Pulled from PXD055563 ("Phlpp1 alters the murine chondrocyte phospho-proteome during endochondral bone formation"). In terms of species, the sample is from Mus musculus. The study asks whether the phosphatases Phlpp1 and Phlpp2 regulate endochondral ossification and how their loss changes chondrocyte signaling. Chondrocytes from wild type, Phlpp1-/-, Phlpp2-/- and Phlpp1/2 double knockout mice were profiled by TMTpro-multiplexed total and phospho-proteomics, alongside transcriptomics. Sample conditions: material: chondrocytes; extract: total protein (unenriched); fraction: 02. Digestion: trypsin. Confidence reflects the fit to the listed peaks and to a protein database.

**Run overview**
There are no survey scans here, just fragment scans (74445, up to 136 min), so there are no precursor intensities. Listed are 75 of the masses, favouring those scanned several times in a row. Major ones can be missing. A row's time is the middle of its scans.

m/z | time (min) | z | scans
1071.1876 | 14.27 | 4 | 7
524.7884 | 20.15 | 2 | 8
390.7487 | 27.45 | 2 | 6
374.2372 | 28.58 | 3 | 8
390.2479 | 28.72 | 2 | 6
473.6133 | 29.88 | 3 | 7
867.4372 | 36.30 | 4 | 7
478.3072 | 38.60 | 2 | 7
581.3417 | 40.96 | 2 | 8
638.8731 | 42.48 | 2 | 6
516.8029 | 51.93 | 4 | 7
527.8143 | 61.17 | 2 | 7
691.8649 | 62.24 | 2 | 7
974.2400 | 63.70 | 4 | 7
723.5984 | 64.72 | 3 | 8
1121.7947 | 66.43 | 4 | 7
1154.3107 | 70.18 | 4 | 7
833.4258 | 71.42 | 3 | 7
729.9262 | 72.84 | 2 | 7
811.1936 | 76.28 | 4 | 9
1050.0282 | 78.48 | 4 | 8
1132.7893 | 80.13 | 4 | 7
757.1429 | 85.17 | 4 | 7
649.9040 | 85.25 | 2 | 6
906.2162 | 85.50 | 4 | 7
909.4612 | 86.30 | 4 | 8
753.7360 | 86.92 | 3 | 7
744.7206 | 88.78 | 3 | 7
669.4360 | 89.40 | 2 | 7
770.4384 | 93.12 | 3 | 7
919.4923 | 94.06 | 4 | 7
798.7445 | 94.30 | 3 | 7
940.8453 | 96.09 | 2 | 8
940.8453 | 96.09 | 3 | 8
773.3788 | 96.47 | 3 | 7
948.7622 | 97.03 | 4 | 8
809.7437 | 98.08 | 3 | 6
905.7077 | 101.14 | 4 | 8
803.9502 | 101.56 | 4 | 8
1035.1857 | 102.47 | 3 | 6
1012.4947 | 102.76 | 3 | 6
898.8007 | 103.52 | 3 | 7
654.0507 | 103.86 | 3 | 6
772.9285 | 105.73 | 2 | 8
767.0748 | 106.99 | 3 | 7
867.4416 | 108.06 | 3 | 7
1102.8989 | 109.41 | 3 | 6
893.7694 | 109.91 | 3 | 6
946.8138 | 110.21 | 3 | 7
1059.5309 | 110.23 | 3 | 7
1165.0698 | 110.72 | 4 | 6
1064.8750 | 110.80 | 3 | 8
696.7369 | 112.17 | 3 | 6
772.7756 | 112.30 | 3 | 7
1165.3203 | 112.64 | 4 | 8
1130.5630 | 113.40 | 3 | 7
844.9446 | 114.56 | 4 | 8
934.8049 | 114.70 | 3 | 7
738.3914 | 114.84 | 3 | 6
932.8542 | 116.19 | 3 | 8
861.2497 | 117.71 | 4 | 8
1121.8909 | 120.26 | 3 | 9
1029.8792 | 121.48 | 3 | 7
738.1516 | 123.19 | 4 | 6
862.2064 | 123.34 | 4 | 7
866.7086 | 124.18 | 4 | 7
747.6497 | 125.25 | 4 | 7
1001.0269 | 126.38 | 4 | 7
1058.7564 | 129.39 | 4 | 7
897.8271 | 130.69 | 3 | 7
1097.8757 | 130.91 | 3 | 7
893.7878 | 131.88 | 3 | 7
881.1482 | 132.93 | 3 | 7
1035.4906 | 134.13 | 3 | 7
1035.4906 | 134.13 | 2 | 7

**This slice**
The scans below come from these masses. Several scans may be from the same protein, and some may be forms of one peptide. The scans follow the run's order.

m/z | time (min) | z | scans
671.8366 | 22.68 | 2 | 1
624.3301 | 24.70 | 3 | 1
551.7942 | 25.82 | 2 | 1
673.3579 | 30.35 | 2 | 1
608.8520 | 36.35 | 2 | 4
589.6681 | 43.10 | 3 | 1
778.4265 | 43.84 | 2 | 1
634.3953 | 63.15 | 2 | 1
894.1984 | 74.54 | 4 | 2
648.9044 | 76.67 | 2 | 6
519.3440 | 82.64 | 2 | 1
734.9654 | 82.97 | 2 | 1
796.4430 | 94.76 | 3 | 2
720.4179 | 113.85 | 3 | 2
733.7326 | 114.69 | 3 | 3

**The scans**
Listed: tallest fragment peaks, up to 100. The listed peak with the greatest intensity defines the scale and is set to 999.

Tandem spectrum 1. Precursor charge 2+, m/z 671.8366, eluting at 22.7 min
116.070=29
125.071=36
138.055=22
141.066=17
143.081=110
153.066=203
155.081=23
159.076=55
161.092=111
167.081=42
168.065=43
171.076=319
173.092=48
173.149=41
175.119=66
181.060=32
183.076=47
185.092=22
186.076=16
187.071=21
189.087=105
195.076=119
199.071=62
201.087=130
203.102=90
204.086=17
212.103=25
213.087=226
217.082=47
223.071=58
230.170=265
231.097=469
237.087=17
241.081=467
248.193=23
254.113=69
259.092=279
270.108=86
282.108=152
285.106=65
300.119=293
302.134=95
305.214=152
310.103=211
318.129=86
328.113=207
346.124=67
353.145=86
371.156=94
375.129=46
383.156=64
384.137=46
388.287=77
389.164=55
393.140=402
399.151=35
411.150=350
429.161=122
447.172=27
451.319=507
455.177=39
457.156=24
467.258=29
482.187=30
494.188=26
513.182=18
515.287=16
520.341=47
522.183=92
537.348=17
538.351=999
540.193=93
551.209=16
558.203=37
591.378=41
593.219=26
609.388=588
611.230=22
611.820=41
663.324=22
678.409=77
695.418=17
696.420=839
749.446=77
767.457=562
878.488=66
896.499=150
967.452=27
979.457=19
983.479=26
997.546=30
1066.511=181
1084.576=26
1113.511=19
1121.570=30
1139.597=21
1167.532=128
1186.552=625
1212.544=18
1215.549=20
Leading candidate: EESTEASASK[TMTpro] (confidence 99%)
Source protein: Signal peptide peptidase (Hm13, Q9D8V0)
Peak labels:
  141.07 int(AS-18)
  159.08 int(AS)
  161.09 int(ST-28)
  171.08 int(ST-18)
  173.09 int(EA-28)
  183.08 int(EA-18)
  189.09 int(ST)
  199.07 int(ES-18)
  201.09 int(EA)
  217.08 int(ES)
  231.10 a(2)
  241.08 b(2)-18
  259.09 b(2)
  302.13 int(TEA)
  305.21 intact tag
  318.13 a(3)
  328.11 b(3)-18
  346.12 b(3)
  389.16 int(STEA)
  429.16 b(4)-18
  447.17 b(4)
  451.32 y(1)
  520.34 y(2)-18
  538.35 y(2)
  558.20 b(5)-18
  591.38 y(3)-18
  609.39 y(3)
  663.32 precursor-17^2+
  678.41 y(4)-18
  696.42 y(4)
  749.45 y(5)-18
  767.46 y(5)
  878.49 y(6)-18
  896.50 y(6)
  997.55 y(7)
  1084.58 y(8)

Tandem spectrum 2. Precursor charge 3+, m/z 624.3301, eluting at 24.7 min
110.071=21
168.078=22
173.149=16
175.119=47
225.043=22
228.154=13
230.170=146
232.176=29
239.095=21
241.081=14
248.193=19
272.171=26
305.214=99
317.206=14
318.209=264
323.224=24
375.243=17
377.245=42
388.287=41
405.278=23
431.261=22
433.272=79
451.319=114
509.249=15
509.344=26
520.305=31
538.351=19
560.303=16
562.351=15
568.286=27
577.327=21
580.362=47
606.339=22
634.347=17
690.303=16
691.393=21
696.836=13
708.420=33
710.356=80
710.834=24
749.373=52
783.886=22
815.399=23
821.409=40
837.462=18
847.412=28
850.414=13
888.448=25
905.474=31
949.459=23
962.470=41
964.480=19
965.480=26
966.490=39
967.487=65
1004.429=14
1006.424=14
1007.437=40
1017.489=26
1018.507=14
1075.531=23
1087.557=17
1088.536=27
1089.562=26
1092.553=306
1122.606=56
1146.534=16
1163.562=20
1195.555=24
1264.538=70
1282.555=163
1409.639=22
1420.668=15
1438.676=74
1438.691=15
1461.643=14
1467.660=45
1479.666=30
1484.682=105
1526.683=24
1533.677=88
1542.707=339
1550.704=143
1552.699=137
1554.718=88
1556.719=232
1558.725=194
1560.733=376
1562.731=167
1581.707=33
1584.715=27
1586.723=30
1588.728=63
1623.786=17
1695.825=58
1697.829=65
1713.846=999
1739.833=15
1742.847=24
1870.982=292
Leading candidate: [TMTpro]-QSGGDREEQEK[TMTpro] (confidence 90%)
Source protein: Transcription termination factor 2 (Ttf2, Q5NC05)
Peak labels:
  305.21 intact tag
  405.28 a(1)
  433.27 b(1)
  451.32 y(1)
  509.25 b(7)-17^2+
  520.31 b(2)
  560.30 b(3)-17
  562.35 y(2)-18
  577.33 b(3)
  580.36 y(2)
  634.35 b(4)
  691.39 y(3)-17
  708.42 y(3)
  710.83 b(10)^2+
  749.37 b(5)
  837.46 y(4)
  888.45 b(6)-17
  905.47 b(6)
  1017.49 b(7)-17
  1122.61 y(6)
  1146.53 b(8)-17
  1163.56 b(8)
  1420.67 b(10)
  1870.98 precursor

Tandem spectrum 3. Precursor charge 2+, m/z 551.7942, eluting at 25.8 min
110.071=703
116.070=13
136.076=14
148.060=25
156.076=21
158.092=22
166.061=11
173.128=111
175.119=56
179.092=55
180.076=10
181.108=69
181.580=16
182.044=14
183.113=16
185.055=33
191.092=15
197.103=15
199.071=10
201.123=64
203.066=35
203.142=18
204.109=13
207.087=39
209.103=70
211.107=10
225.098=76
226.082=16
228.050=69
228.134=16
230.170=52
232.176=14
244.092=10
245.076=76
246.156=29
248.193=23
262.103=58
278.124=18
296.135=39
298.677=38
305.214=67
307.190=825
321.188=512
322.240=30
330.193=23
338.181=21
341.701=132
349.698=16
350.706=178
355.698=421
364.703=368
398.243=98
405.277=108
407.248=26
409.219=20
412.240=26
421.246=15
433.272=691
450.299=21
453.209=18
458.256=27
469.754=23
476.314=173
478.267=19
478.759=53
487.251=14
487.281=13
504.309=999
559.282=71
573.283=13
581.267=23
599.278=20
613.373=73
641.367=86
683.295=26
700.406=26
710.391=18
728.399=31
Leading candidate: [TMTpro]-QAHSLNE (confidence 90%)
Source protein: Sugar phosphate exchanger 3 (Slc37a3, Q3TIT8)
Peak labels:
  110.07 H immonium
  148.06 y(1)
  173.13 int(SL-28)
  181.11 int(AH-28)
  183.11 int(SL-18)
  197.10 int(HS-28)
  201.12 int(SL)
  207.09 int(HS-18)
  209.10 int(AH)
  225.10 int(HS)
  228.13 int(LN)
  244.09 y(2)-18
  245.08 y(2)-17
  262.10 y(2)
  278.12 int(AHS-18)
  296.14 int(AHS)
  305.21 intact tag
  338.18 int(HSL)
  355.70 b(4)-18^2+
  364.70 b(4)^2+
  405.28 a(1)
  409.22 int(AHSL)
  412.24 b(5)-18^2+
  421.25 b(5)^2+
  433.27 b(1)
  469.75 b(6)-17^2+
  476.31 a(2)
  478.27 b(6)^2+
  487.28 b(2)-17
  504.31 b(2)
  581.27 y(5)-18
  599.28 y(5)
  613.37 a(3)
  641.37 b(3)
  700.41 a(4)
  710.39 b(4)-18
  728.40 b(4)

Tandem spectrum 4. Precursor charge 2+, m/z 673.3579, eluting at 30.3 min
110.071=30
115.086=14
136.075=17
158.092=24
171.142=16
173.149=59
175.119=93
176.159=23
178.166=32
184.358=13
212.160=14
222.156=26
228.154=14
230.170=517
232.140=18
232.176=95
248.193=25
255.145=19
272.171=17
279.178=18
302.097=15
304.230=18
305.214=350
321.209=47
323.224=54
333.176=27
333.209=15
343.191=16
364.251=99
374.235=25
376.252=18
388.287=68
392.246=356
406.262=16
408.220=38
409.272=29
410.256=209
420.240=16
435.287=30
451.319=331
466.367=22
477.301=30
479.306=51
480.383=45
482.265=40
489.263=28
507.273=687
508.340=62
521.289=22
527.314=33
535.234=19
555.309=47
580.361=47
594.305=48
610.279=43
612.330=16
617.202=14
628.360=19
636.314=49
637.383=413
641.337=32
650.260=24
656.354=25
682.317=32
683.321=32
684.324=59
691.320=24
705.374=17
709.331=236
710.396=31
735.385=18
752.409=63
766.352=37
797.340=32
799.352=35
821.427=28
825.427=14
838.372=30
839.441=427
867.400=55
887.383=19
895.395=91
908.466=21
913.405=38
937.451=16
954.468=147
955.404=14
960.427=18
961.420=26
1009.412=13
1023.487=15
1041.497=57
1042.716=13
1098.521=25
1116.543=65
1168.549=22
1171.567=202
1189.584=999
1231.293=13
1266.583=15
Leading candidate: [TMTpro]-SEDSDGK[TMTpro] (confidence 95%)
Source protein: HECT domain E3 ubiquitin protein ligase 4 (Hectd4, E9Q2E4)
Peak labels:
  305.21 intact tag
  364.25 a(1)
  392.25 b(1)
  451.32 y(1)
  508.34 y(2)
  521.29 b(2)
  636.31 b(3)
  710.40 y(4)
  825.43 y(5)
  838.37 b(5)
  867.40 a(6)
  895.40 b(6)
  954.47 y(6)

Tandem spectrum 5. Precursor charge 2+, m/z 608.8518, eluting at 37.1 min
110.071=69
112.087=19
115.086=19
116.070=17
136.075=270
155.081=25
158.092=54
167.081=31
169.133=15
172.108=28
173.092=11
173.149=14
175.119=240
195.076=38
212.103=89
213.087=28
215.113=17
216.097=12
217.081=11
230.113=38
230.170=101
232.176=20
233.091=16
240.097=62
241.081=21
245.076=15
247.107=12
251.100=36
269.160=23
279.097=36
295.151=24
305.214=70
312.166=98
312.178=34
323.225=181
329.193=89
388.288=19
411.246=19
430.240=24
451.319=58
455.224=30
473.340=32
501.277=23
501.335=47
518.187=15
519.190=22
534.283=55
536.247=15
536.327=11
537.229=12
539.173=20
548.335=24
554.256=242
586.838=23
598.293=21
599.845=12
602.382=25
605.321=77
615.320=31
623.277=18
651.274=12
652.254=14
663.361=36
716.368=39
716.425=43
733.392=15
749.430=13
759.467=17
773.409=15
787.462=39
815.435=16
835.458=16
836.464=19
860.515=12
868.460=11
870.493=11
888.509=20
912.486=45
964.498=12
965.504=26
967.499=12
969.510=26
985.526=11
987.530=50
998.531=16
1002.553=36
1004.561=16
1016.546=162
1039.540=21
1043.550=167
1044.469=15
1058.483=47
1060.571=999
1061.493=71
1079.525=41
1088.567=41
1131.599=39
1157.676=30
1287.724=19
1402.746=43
Leading candidate: [TMTpro]-PVTNATPGR (confidence 99%)
Source protein: Cell division cycle 5-like protein (Cdc5l, Q6A068)
Peak labels:
  112.09 R-17 immonium
  158.09 y(1)-17
  175.12 y(1)
  215.11 y(2)-17
  305.21 intact tag
  312.17 y(3)-17
  329.19 y(3)
  430.24 y(4)
  473.34 a(2)
  501.28 y(5)
  501.34 b(2)
  598.29 y(6)-17
  599.85 precursor-18^2+
  602.38 b(3)
  615.32 y(6)
  716.37 y(7)
  716.43 b(4)
  759.47 a(5)
  787.46 b(5)
  815.44 y(8)
  860.52 a(6)
  870.49 b(6)-18
  888.51 b(6)

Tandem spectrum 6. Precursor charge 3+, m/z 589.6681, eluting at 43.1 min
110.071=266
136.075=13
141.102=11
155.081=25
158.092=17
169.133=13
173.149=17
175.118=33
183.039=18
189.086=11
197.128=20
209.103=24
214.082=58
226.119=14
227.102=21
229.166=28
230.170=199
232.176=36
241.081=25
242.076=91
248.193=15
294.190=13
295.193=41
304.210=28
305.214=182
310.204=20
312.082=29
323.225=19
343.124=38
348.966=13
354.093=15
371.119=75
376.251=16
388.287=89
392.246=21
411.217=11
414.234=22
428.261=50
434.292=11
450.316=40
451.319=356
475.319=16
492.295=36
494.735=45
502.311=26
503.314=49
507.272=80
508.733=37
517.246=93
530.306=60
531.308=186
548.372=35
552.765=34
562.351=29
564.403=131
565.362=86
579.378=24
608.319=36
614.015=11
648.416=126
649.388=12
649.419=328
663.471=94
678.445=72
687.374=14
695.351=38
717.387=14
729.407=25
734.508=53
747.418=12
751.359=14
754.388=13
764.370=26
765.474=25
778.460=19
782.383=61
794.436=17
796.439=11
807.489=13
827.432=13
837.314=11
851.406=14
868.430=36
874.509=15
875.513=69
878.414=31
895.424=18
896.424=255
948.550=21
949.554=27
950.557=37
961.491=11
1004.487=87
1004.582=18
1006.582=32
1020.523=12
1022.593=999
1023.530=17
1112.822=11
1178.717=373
Leading candidate: [TMTpro]-SDTSSNHAVLK[TMTpro] (confidence 99%)
Source protein: Complement C1q tumor necrosis factor-related protein 3 (C1qtnf3, Q9ES30)
Peak labels:
  110.07 H immonium
  305.21 intact tag
  392.25 b(1)
  434.29 y(1)-17
  451.32 y(1)
  507.27 b(2)
  508.73 b(7)-17^2+
  517.25 b(7)^2+
  552.77 b(8)^2+
  564.40 y(2)
  608.32 b(3)
  663.47 y(3)
  695.35 b(4)
  734.51 y(4)
  754.39 a(5)
  764.37 b(5)-18
  782.38 b(5)
  868.43 a(6)
  878.41 b(6)-18
  896.42 b(6)

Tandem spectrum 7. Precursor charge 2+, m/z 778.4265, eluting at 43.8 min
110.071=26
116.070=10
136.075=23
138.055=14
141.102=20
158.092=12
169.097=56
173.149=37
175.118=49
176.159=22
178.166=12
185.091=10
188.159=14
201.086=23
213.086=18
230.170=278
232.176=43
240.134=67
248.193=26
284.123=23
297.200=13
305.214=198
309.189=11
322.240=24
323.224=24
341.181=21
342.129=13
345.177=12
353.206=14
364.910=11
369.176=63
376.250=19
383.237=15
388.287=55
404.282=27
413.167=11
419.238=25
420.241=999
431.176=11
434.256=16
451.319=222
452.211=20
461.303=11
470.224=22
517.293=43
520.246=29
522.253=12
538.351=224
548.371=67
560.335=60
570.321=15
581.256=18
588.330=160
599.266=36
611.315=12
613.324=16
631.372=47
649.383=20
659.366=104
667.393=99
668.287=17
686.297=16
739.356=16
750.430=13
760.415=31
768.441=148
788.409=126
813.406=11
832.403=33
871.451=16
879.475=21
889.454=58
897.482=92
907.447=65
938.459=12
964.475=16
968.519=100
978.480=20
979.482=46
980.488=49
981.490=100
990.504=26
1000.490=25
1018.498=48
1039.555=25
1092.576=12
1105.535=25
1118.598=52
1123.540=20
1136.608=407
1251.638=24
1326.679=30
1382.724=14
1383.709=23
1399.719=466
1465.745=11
Leading candidate: [TMTpro]-DPAAETESK[TMTpro] (confidence 99%)
Source protein: Signal peptide peptidase (Hm13, Q9D8V0)
Peak labels:
  141.10 int(PA-28)
  169.10 int(PA)
  201.09 int(AE)
  240.13 int(PAA)
  305.21 intact tag
  369.18 int(PAAE)
  420.24 b(1)
  431.18 int(AETE)
  451.32 y(1)
  470.22 int(PAAET)
  517.29 b(2)
  538.35 y(2)
  560.34 a(3)
  570.32 b(3)-18
  588.33 b(3)
  599.27 int(PAAETE)
  631.37 a(4)
  649.38 y(3)-18
  659.37 b(4)
  667.39 y(3)
  750.43 y(4)-18
  760.42 a(5)
  768.44 y(4)
  788.41 b(5)
  871.45 b(6)-18
  879.48 y(5)-18
  889.45 b(6)
  897.48 y(5)
  968.52 y(6)
  990.50 a(7)
  1000.49 b(7)-18
  1018.50 b(7)
  1039.56 y(7)
  1105.54 b(8)
  1118.60 y(8)-18
  1136.61 y(8)

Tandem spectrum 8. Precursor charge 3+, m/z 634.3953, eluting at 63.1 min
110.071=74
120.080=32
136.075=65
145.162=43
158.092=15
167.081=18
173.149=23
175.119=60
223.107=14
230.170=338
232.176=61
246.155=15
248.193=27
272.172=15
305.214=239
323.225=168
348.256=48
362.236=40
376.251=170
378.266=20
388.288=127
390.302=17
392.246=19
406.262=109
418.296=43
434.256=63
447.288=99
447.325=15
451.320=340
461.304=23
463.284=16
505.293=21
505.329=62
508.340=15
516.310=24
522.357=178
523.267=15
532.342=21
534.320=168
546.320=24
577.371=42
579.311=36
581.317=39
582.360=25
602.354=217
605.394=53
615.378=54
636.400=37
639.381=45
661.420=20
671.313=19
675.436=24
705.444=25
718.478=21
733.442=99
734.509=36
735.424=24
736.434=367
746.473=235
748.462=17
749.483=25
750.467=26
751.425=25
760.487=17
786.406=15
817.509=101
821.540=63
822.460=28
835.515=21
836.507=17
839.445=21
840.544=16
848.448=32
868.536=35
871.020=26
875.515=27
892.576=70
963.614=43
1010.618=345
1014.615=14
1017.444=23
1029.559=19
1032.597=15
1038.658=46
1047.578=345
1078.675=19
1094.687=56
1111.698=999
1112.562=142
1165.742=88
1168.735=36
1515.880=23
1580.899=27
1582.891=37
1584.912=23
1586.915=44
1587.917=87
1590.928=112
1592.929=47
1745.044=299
Leading candidate: [TMTpro]-TVEVK[TMTpro]PGMK[TMTpro] (confidence 99%)
Source protein: Histone lysine acetyltransferase CREBBP (Crebbp, P45481) (or a close relative)
Peak labels:
  305.21 intact tag
  378.27 a(1)
  406.26 b(1)
  451.32 y(1)
  505.33 b(2)
  582.36 y(2)
  639.38 y(3)
  705.44 a(4)
  733.44 b(4)
  736.43 y(4)
  748.46 y(8)^2+
  1165.74 b(5)
  1168.74 y(5)

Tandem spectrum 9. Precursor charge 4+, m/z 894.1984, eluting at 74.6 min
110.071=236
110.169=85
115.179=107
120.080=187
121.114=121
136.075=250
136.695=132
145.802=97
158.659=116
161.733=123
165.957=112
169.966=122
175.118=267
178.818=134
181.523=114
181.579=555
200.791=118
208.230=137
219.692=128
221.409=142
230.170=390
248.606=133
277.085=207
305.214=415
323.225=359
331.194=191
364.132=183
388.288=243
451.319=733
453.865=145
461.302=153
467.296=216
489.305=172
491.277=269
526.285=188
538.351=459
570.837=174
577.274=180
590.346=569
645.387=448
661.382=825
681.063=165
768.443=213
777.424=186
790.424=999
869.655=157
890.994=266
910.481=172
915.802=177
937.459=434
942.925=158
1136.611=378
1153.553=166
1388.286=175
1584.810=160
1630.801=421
Relative to scan 7, the neutral mass is about 2017.93 Da heavier. Shared peaks include scan 7's y(1), y(2), y(4) and y(8).
Leading candidate: [TMTpro]-GEVAEM[Oxidation]FSYEESNPK[TMTpro]DPAAETESK[TMTpro] (confidence 90%)
Source protein: Signal peptide peptidase (Hm13, Q9D8V0)
Peak labels:
  120.08 F immonium
  136.08 Y immonium
  277.09 int(EM[Oxidation])
  305.21 intact tag
  451.32 y(1)
  491.28 b(2)
  538.35 y(2)
  590.35 b(3)
  645.39 int(PK[TMTpro]D)
  661.38 b(4)
  768.44 y(4)
  790.42 b(5)
  890.99 y(11)^2+
  937.46 b(6)
  1136.61 y(8)
  1153.55 b(8)-18

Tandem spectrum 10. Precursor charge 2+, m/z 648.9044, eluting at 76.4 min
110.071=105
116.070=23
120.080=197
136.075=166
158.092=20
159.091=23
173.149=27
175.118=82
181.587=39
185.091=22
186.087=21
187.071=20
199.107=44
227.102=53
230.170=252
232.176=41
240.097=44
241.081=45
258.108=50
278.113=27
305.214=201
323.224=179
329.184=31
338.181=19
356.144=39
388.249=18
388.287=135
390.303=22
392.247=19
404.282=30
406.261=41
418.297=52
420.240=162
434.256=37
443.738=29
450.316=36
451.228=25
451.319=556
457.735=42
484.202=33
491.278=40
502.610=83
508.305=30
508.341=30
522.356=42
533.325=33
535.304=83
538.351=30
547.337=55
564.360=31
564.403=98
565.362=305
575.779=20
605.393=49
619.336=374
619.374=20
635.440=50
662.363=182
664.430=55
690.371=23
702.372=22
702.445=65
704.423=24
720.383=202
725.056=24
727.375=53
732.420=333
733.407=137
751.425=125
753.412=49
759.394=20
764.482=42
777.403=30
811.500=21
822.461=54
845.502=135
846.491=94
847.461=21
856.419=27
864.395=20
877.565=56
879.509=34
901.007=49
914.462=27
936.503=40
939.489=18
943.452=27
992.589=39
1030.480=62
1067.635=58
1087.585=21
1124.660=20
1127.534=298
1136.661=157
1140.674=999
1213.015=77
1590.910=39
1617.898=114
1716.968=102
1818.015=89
Leading candidate: none found

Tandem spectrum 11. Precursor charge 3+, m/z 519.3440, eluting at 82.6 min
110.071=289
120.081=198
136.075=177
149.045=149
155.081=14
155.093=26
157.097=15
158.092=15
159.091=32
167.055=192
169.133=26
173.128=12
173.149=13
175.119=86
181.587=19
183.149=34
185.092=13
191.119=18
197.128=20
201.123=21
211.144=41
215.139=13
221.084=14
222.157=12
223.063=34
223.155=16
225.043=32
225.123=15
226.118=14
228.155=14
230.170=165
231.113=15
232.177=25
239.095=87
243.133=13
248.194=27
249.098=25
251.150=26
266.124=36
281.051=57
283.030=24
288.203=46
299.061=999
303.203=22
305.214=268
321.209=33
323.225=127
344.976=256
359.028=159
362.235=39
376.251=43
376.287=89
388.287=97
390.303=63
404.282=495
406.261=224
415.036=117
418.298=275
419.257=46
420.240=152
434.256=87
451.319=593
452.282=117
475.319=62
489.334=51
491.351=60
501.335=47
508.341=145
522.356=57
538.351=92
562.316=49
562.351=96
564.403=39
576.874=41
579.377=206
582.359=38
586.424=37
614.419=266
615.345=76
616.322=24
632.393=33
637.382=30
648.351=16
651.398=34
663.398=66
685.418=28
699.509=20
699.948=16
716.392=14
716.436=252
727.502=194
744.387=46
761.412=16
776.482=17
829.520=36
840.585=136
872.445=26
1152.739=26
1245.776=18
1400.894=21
Leading candidate: [TMTpro]-VPLLLHQK[TMTpro] (confidence 99%)
Source protein: Transcription termination factor 2 (Ttf2, Q5NC05)
Peak labels:
  110.07 H immonium
  305.21 intact tag
  376.29 a(1)
  404.28 b(1)
  451.32 y(1)
  501.34 b(2)
  562.35 y(2)-17
  576.87 y(7)^2+
  579.38 y(2)
  586.42 a(3)
  614.42 b(3)
  699.51 a(4)
  716.44 y(3)
  727.50 b(4)
  829.52 y(4)
  840.59 b(5)
  1152.74 y(7)

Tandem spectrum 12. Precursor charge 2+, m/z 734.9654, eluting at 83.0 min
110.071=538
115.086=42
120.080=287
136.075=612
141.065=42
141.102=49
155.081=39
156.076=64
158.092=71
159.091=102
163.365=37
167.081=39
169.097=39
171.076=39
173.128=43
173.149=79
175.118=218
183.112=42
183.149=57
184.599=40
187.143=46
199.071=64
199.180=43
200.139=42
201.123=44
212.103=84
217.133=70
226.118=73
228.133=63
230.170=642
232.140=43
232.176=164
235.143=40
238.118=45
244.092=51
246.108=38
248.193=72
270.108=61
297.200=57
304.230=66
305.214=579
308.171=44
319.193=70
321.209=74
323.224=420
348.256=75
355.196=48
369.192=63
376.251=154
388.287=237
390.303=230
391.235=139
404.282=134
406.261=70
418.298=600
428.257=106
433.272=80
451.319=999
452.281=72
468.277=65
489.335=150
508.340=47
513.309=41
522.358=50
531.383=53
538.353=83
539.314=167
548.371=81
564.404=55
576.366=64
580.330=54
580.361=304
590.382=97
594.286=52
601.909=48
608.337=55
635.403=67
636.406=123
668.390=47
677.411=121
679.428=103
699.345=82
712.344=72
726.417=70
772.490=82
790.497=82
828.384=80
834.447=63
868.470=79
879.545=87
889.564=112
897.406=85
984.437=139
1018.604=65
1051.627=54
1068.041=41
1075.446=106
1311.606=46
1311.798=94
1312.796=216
Leading candidate: [TMTpro]-LATSLVEK[TMTpro] (confidence 99%)
Source protein: TBC1 domain family member 20 (Tbc1d20, Q9D9I4)
Peak labels:
  305.21 intact tag
  390.30 a(1)
  418.30 b(1)
  451.32 y(1)
  489.34 b(2)
  580.36 y(2)
  590.38 b(3)
  677.41 b(4)
  679.43 y(3)
  772.49 b(5)-18
  790.50 b(5)
  879.55 y(5)
  889.56 b(6)
  1018.60 b(7)
  1051.63 y(7)

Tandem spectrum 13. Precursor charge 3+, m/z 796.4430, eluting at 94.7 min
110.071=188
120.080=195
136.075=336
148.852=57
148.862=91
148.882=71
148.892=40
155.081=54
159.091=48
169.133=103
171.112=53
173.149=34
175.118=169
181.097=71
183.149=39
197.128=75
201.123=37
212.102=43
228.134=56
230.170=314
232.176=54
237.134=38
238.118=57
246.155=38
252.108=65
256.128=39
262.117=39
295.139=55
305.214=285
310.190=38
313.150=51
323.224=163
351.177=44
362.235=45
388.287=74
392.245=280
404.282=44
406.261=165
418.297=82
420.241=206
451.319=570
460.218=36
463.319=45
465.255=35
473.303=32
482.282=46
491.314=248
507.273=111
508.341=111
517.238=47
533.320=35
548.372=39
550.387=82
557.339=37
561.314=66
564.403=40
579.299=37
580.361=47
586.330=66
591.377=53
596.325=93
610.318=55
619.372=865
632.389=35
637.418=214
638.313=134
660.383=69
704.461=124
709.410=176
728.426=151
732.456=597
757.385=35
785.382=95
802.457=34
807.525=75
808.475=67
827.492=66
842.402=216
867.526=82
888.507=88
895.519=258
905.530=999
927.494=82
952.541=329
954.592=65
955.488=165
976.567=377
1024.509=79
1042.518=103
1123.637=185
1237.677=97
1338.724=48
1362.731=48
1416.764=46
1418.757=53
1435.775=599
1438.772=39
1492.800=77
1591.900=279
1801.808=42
Leading candidate: [TMTpro]-SVQLYGPTNFAPVINHVAR (confidence 99%)
Source protein: Copine-8 (Cpne8, Q9DC53)
Peak labels:
  110.07 H immonium
  120.08 F immonium
  136.08 Y immonium
  155.08 int(GP)
  169.13 int(PV-28)
  171.11 int(VA)
  175.12 y(1)
  197.13 int(PV)
  228.13 int(VQ)
  237.13 int(HV)
  238.12 int(GPT-18)
  246.16 y(2)
  252.11 int(NH)
  256.13 int(GPT)
  262.12 int(NF)
  295.14 int(PTN-18)
  305.21 intact tag
  313.15 int(PTN)
  351.18 int(NHV)
  392.25 b(1)
  460.22 int(PTNF)
  463.32 a(2)
  465.26 y(4)-17
  473.30 b(2)-18
  482.28 y(4)
  491.31 b(2)
  561.31 int(PVINH)
  579.30 y(5)-17
  591.38 a(3)
  596.33 y(5)
  619.37 b(3)
  660.38 int(PVINHV)
  704.46 a(4)
  709.41 y(6)
  732.46 b(4)
  808.48 y(7)
  867.53 a(5)
  888.51 y(8)-17
  895.52 b(5)
  905.53 y(8)
  952.54 b(6)
  976.57 y(9)
  1123.64 y(10)
  1237.68 y(11)
  1338.72 y(12)
  1418.76 y(13)-17
  1435.78 y(13)
  1492.80 y(14)
Probable second peptide in the scan: [TMTpro]-DSMFGISVK[TMTpro], 2+, precursor 796.45. Ions: y(1) 451.32, b(2) 507.27, y(2) 550.39, y(3) 637.42, b(3) 638.31, b(4) 785.38, y(5) 807.53, b(5) 842.40, y(6) 954.59, b(6) 955.49, b(7) 1042.52

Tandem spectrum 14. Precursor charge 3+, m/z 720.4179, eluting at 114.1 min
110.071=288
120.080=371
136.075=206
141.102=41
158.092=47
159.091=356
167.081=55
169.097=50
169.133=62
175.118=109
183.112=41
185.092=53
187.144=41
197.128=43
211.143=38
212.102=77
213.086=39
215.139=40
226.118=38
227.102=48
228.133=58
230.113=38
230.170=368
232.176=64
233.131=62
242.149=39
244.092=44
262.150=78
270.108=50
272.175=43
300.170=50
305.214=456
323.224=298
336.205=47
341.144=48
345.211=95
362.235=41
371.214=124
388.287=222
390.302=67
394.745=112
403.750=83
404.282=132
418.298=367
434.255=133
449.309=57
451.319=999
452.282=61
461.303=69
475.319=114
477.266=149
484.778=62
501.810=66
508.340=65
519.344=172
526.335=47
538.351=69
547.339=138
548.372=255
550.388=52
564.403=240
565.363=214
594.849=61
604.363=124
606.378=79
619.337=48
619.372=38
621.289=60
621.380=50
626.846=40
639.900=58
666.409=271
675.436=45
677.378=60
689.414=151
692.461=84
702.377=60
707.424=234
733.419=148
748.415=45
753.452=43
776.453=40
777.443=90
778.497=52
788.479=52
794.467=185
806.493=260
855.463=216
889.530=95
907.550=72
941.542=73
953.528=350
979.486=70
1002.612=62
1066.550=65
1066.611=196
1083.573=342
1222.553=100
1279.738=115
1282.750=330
Leading candidate: [TMTpro]-LTSTVM[Oxidation]LWLQTNK[TMTpro] (confidence 99%)
Source protein: F-actin-capping protein subunit beta (Capzb, P47757)
Peak labels:
  159.09 W immonium
  305.21 intact tag
  390.30 a(1)
  418.30 b(1)
  451.32 y(1)
  519.34 b(2)
  565.36 y(2)
  594.85 y(7)-18^2+
  606.38 b(3)
  666.41 y(3)
  677.38 y(8)^2+
  689.41 b(4)-18
  707.42 b(4)
  776.45 y(4)-18
  777.44 y(10)^2+
  778.50 a(5)
  788.48 b(5)-18
  794.47 y(4)
  806.49 b(5)
  889.53 b(6)-64
  907.55 y(5)
  953.53 b(6)
  1002.61 b(7)-64
  1066.61 b(7)

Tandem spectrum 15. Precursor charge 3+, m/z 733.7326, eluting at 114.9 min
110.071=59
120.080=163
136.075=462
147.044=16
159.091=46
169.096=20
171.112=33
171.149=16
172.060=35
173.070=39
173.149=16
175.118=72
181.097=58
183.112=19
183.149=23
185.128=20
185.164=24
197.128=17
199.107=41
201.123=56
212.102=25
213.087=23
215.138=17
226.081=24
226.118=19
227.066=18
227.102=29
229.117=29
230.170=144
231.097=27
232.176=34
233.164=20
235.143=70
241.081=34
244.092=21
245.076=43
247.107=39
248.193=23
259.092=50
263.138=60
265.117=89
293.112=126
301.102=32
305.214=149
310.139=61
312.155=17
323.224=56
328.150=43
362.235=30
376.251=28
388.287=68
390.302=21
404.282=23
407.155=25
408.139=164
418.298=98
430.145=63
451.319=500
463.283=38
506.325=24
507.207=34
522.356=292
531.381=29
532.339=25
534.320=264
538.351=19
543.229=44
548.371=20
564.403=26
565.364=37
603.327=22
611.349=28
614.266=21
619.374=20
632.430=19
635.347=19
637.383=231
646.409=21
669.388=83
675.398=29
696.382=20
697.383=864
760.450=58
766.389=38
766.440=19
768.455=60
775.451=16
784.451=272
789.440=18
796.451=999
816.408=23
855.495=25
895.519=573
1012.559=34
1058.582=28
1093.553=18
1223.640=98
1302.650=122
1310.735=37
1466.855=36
Leading candidate: [TMTpro]-GTAYVVYEDIFDAK[TMTpro] (confidence 99%)
Source protein: Splicing factor 3B subunit 6 (Sf3b6, P59708)
Peak labels:
  120.08 F immonium
  136.08 Y immonium
  201.12 int(DI-28)
  227.07 int(ED-18)
  229.12 int(DI)
  235.14 int(YV-28)
  245.08 int(ED)
  263.14 int(YV)
  265.12 int(YE-28)
  293.11 int(YE)
  305.21 intact tag
  362.24 b(1)
  408.14 int(YED)
  451.32 y(1)
  463.28 b(2)
  506.33 a(3)
  507.21 int(VYED)
  522.36 y(2)
  534.32 b(3)
  619.37 y(3)-18
  637.38 y(3)
  669.39 a(4)
  697.38 b(4)
  766.44 y(4)-18
  768.46 a(5)
  784.45 y(4)
  796.45 b(5)
  895.52 b(6)
  1012.56 y(6)
  1058.58 b(7)
  1302.65 b(9)

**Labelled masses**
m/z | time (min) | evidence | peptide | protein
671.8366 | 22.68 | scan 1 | EESTEASASK[TMTpro] | Hm13
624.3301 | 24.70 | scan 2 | [TMTpro]-QSGGDREEQEK[TMTpro] | Ttf2
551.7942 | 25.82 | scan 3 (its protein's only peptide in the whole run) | [TMTpro]-QAHSLNE | Slc37a3 (rests on one peptide)
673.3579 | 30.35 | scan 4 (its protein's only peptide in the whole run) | [TMTpro]-SEDSDGK[TMTpro] | Hectd4 (rests on one peptide)
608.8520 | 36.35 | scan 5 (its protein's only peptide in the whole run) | [TMTpro]-PVTNATPGR | Cdc5l (rests on one peptide)
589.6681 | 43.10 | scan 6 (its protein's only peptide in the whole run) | [TMTpro]-SDTSSNHAVLK[TMTpro] | C1qtnf3 (rests on one peptide)
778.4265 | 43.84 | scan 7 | [TMTpro]-DPAAETESK[TMTpro] | Hm13
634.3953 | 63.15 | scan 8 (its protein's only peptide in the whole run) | [TMTpro]-TVEVK[TMTpro]PGMK[TMTpro] | Crebbp (or a close relative) (rests on one peptide)
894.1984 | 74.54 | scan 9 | [TMTpro]-GEVAEM[Oxidation]FSYEESNPK[TMTpro]DPAAETESK[TMTpro] | Hm13
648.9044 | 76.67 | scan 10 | unknown | -
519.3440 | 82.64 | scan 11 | [TMTpro]-VPLLLHQK[TMTpro] | Ttf2
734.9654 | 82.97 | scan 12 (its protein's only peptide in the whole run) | [TMTpro]-LATSLVEK[TMTpro] | Tbc1d20 (rests on one peptide)
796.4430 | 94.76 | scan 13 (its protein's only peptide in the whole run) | [TMTpro]-SVQLYGPTNFAPVINHVAR | Cpne8 (rests on one peptide)
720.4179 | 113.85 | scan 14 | [TMTpro]-LTSTVM[Oxidation]LWLQTNK[TMTpro] | Capzb
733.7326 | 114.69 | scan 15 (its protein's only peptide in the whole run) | [TMTpro]-GTAYVVYEDIFDAK[TMTpro] | Sf3b6 (rests on one peptide)

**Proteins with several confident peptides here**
- Scans 1, 7 and 9: 3 peptides of Signal peptide peptidase (Hm13, Q9D8V0). These scans cover residues 338-371 of its 378 residues.
- Scans 2 and 11: 2 peptides of Transcription termination factor 2 (Ttf2, Q5NC05). These scans cover residues 190-200 and 544-551 of its 1138 residues.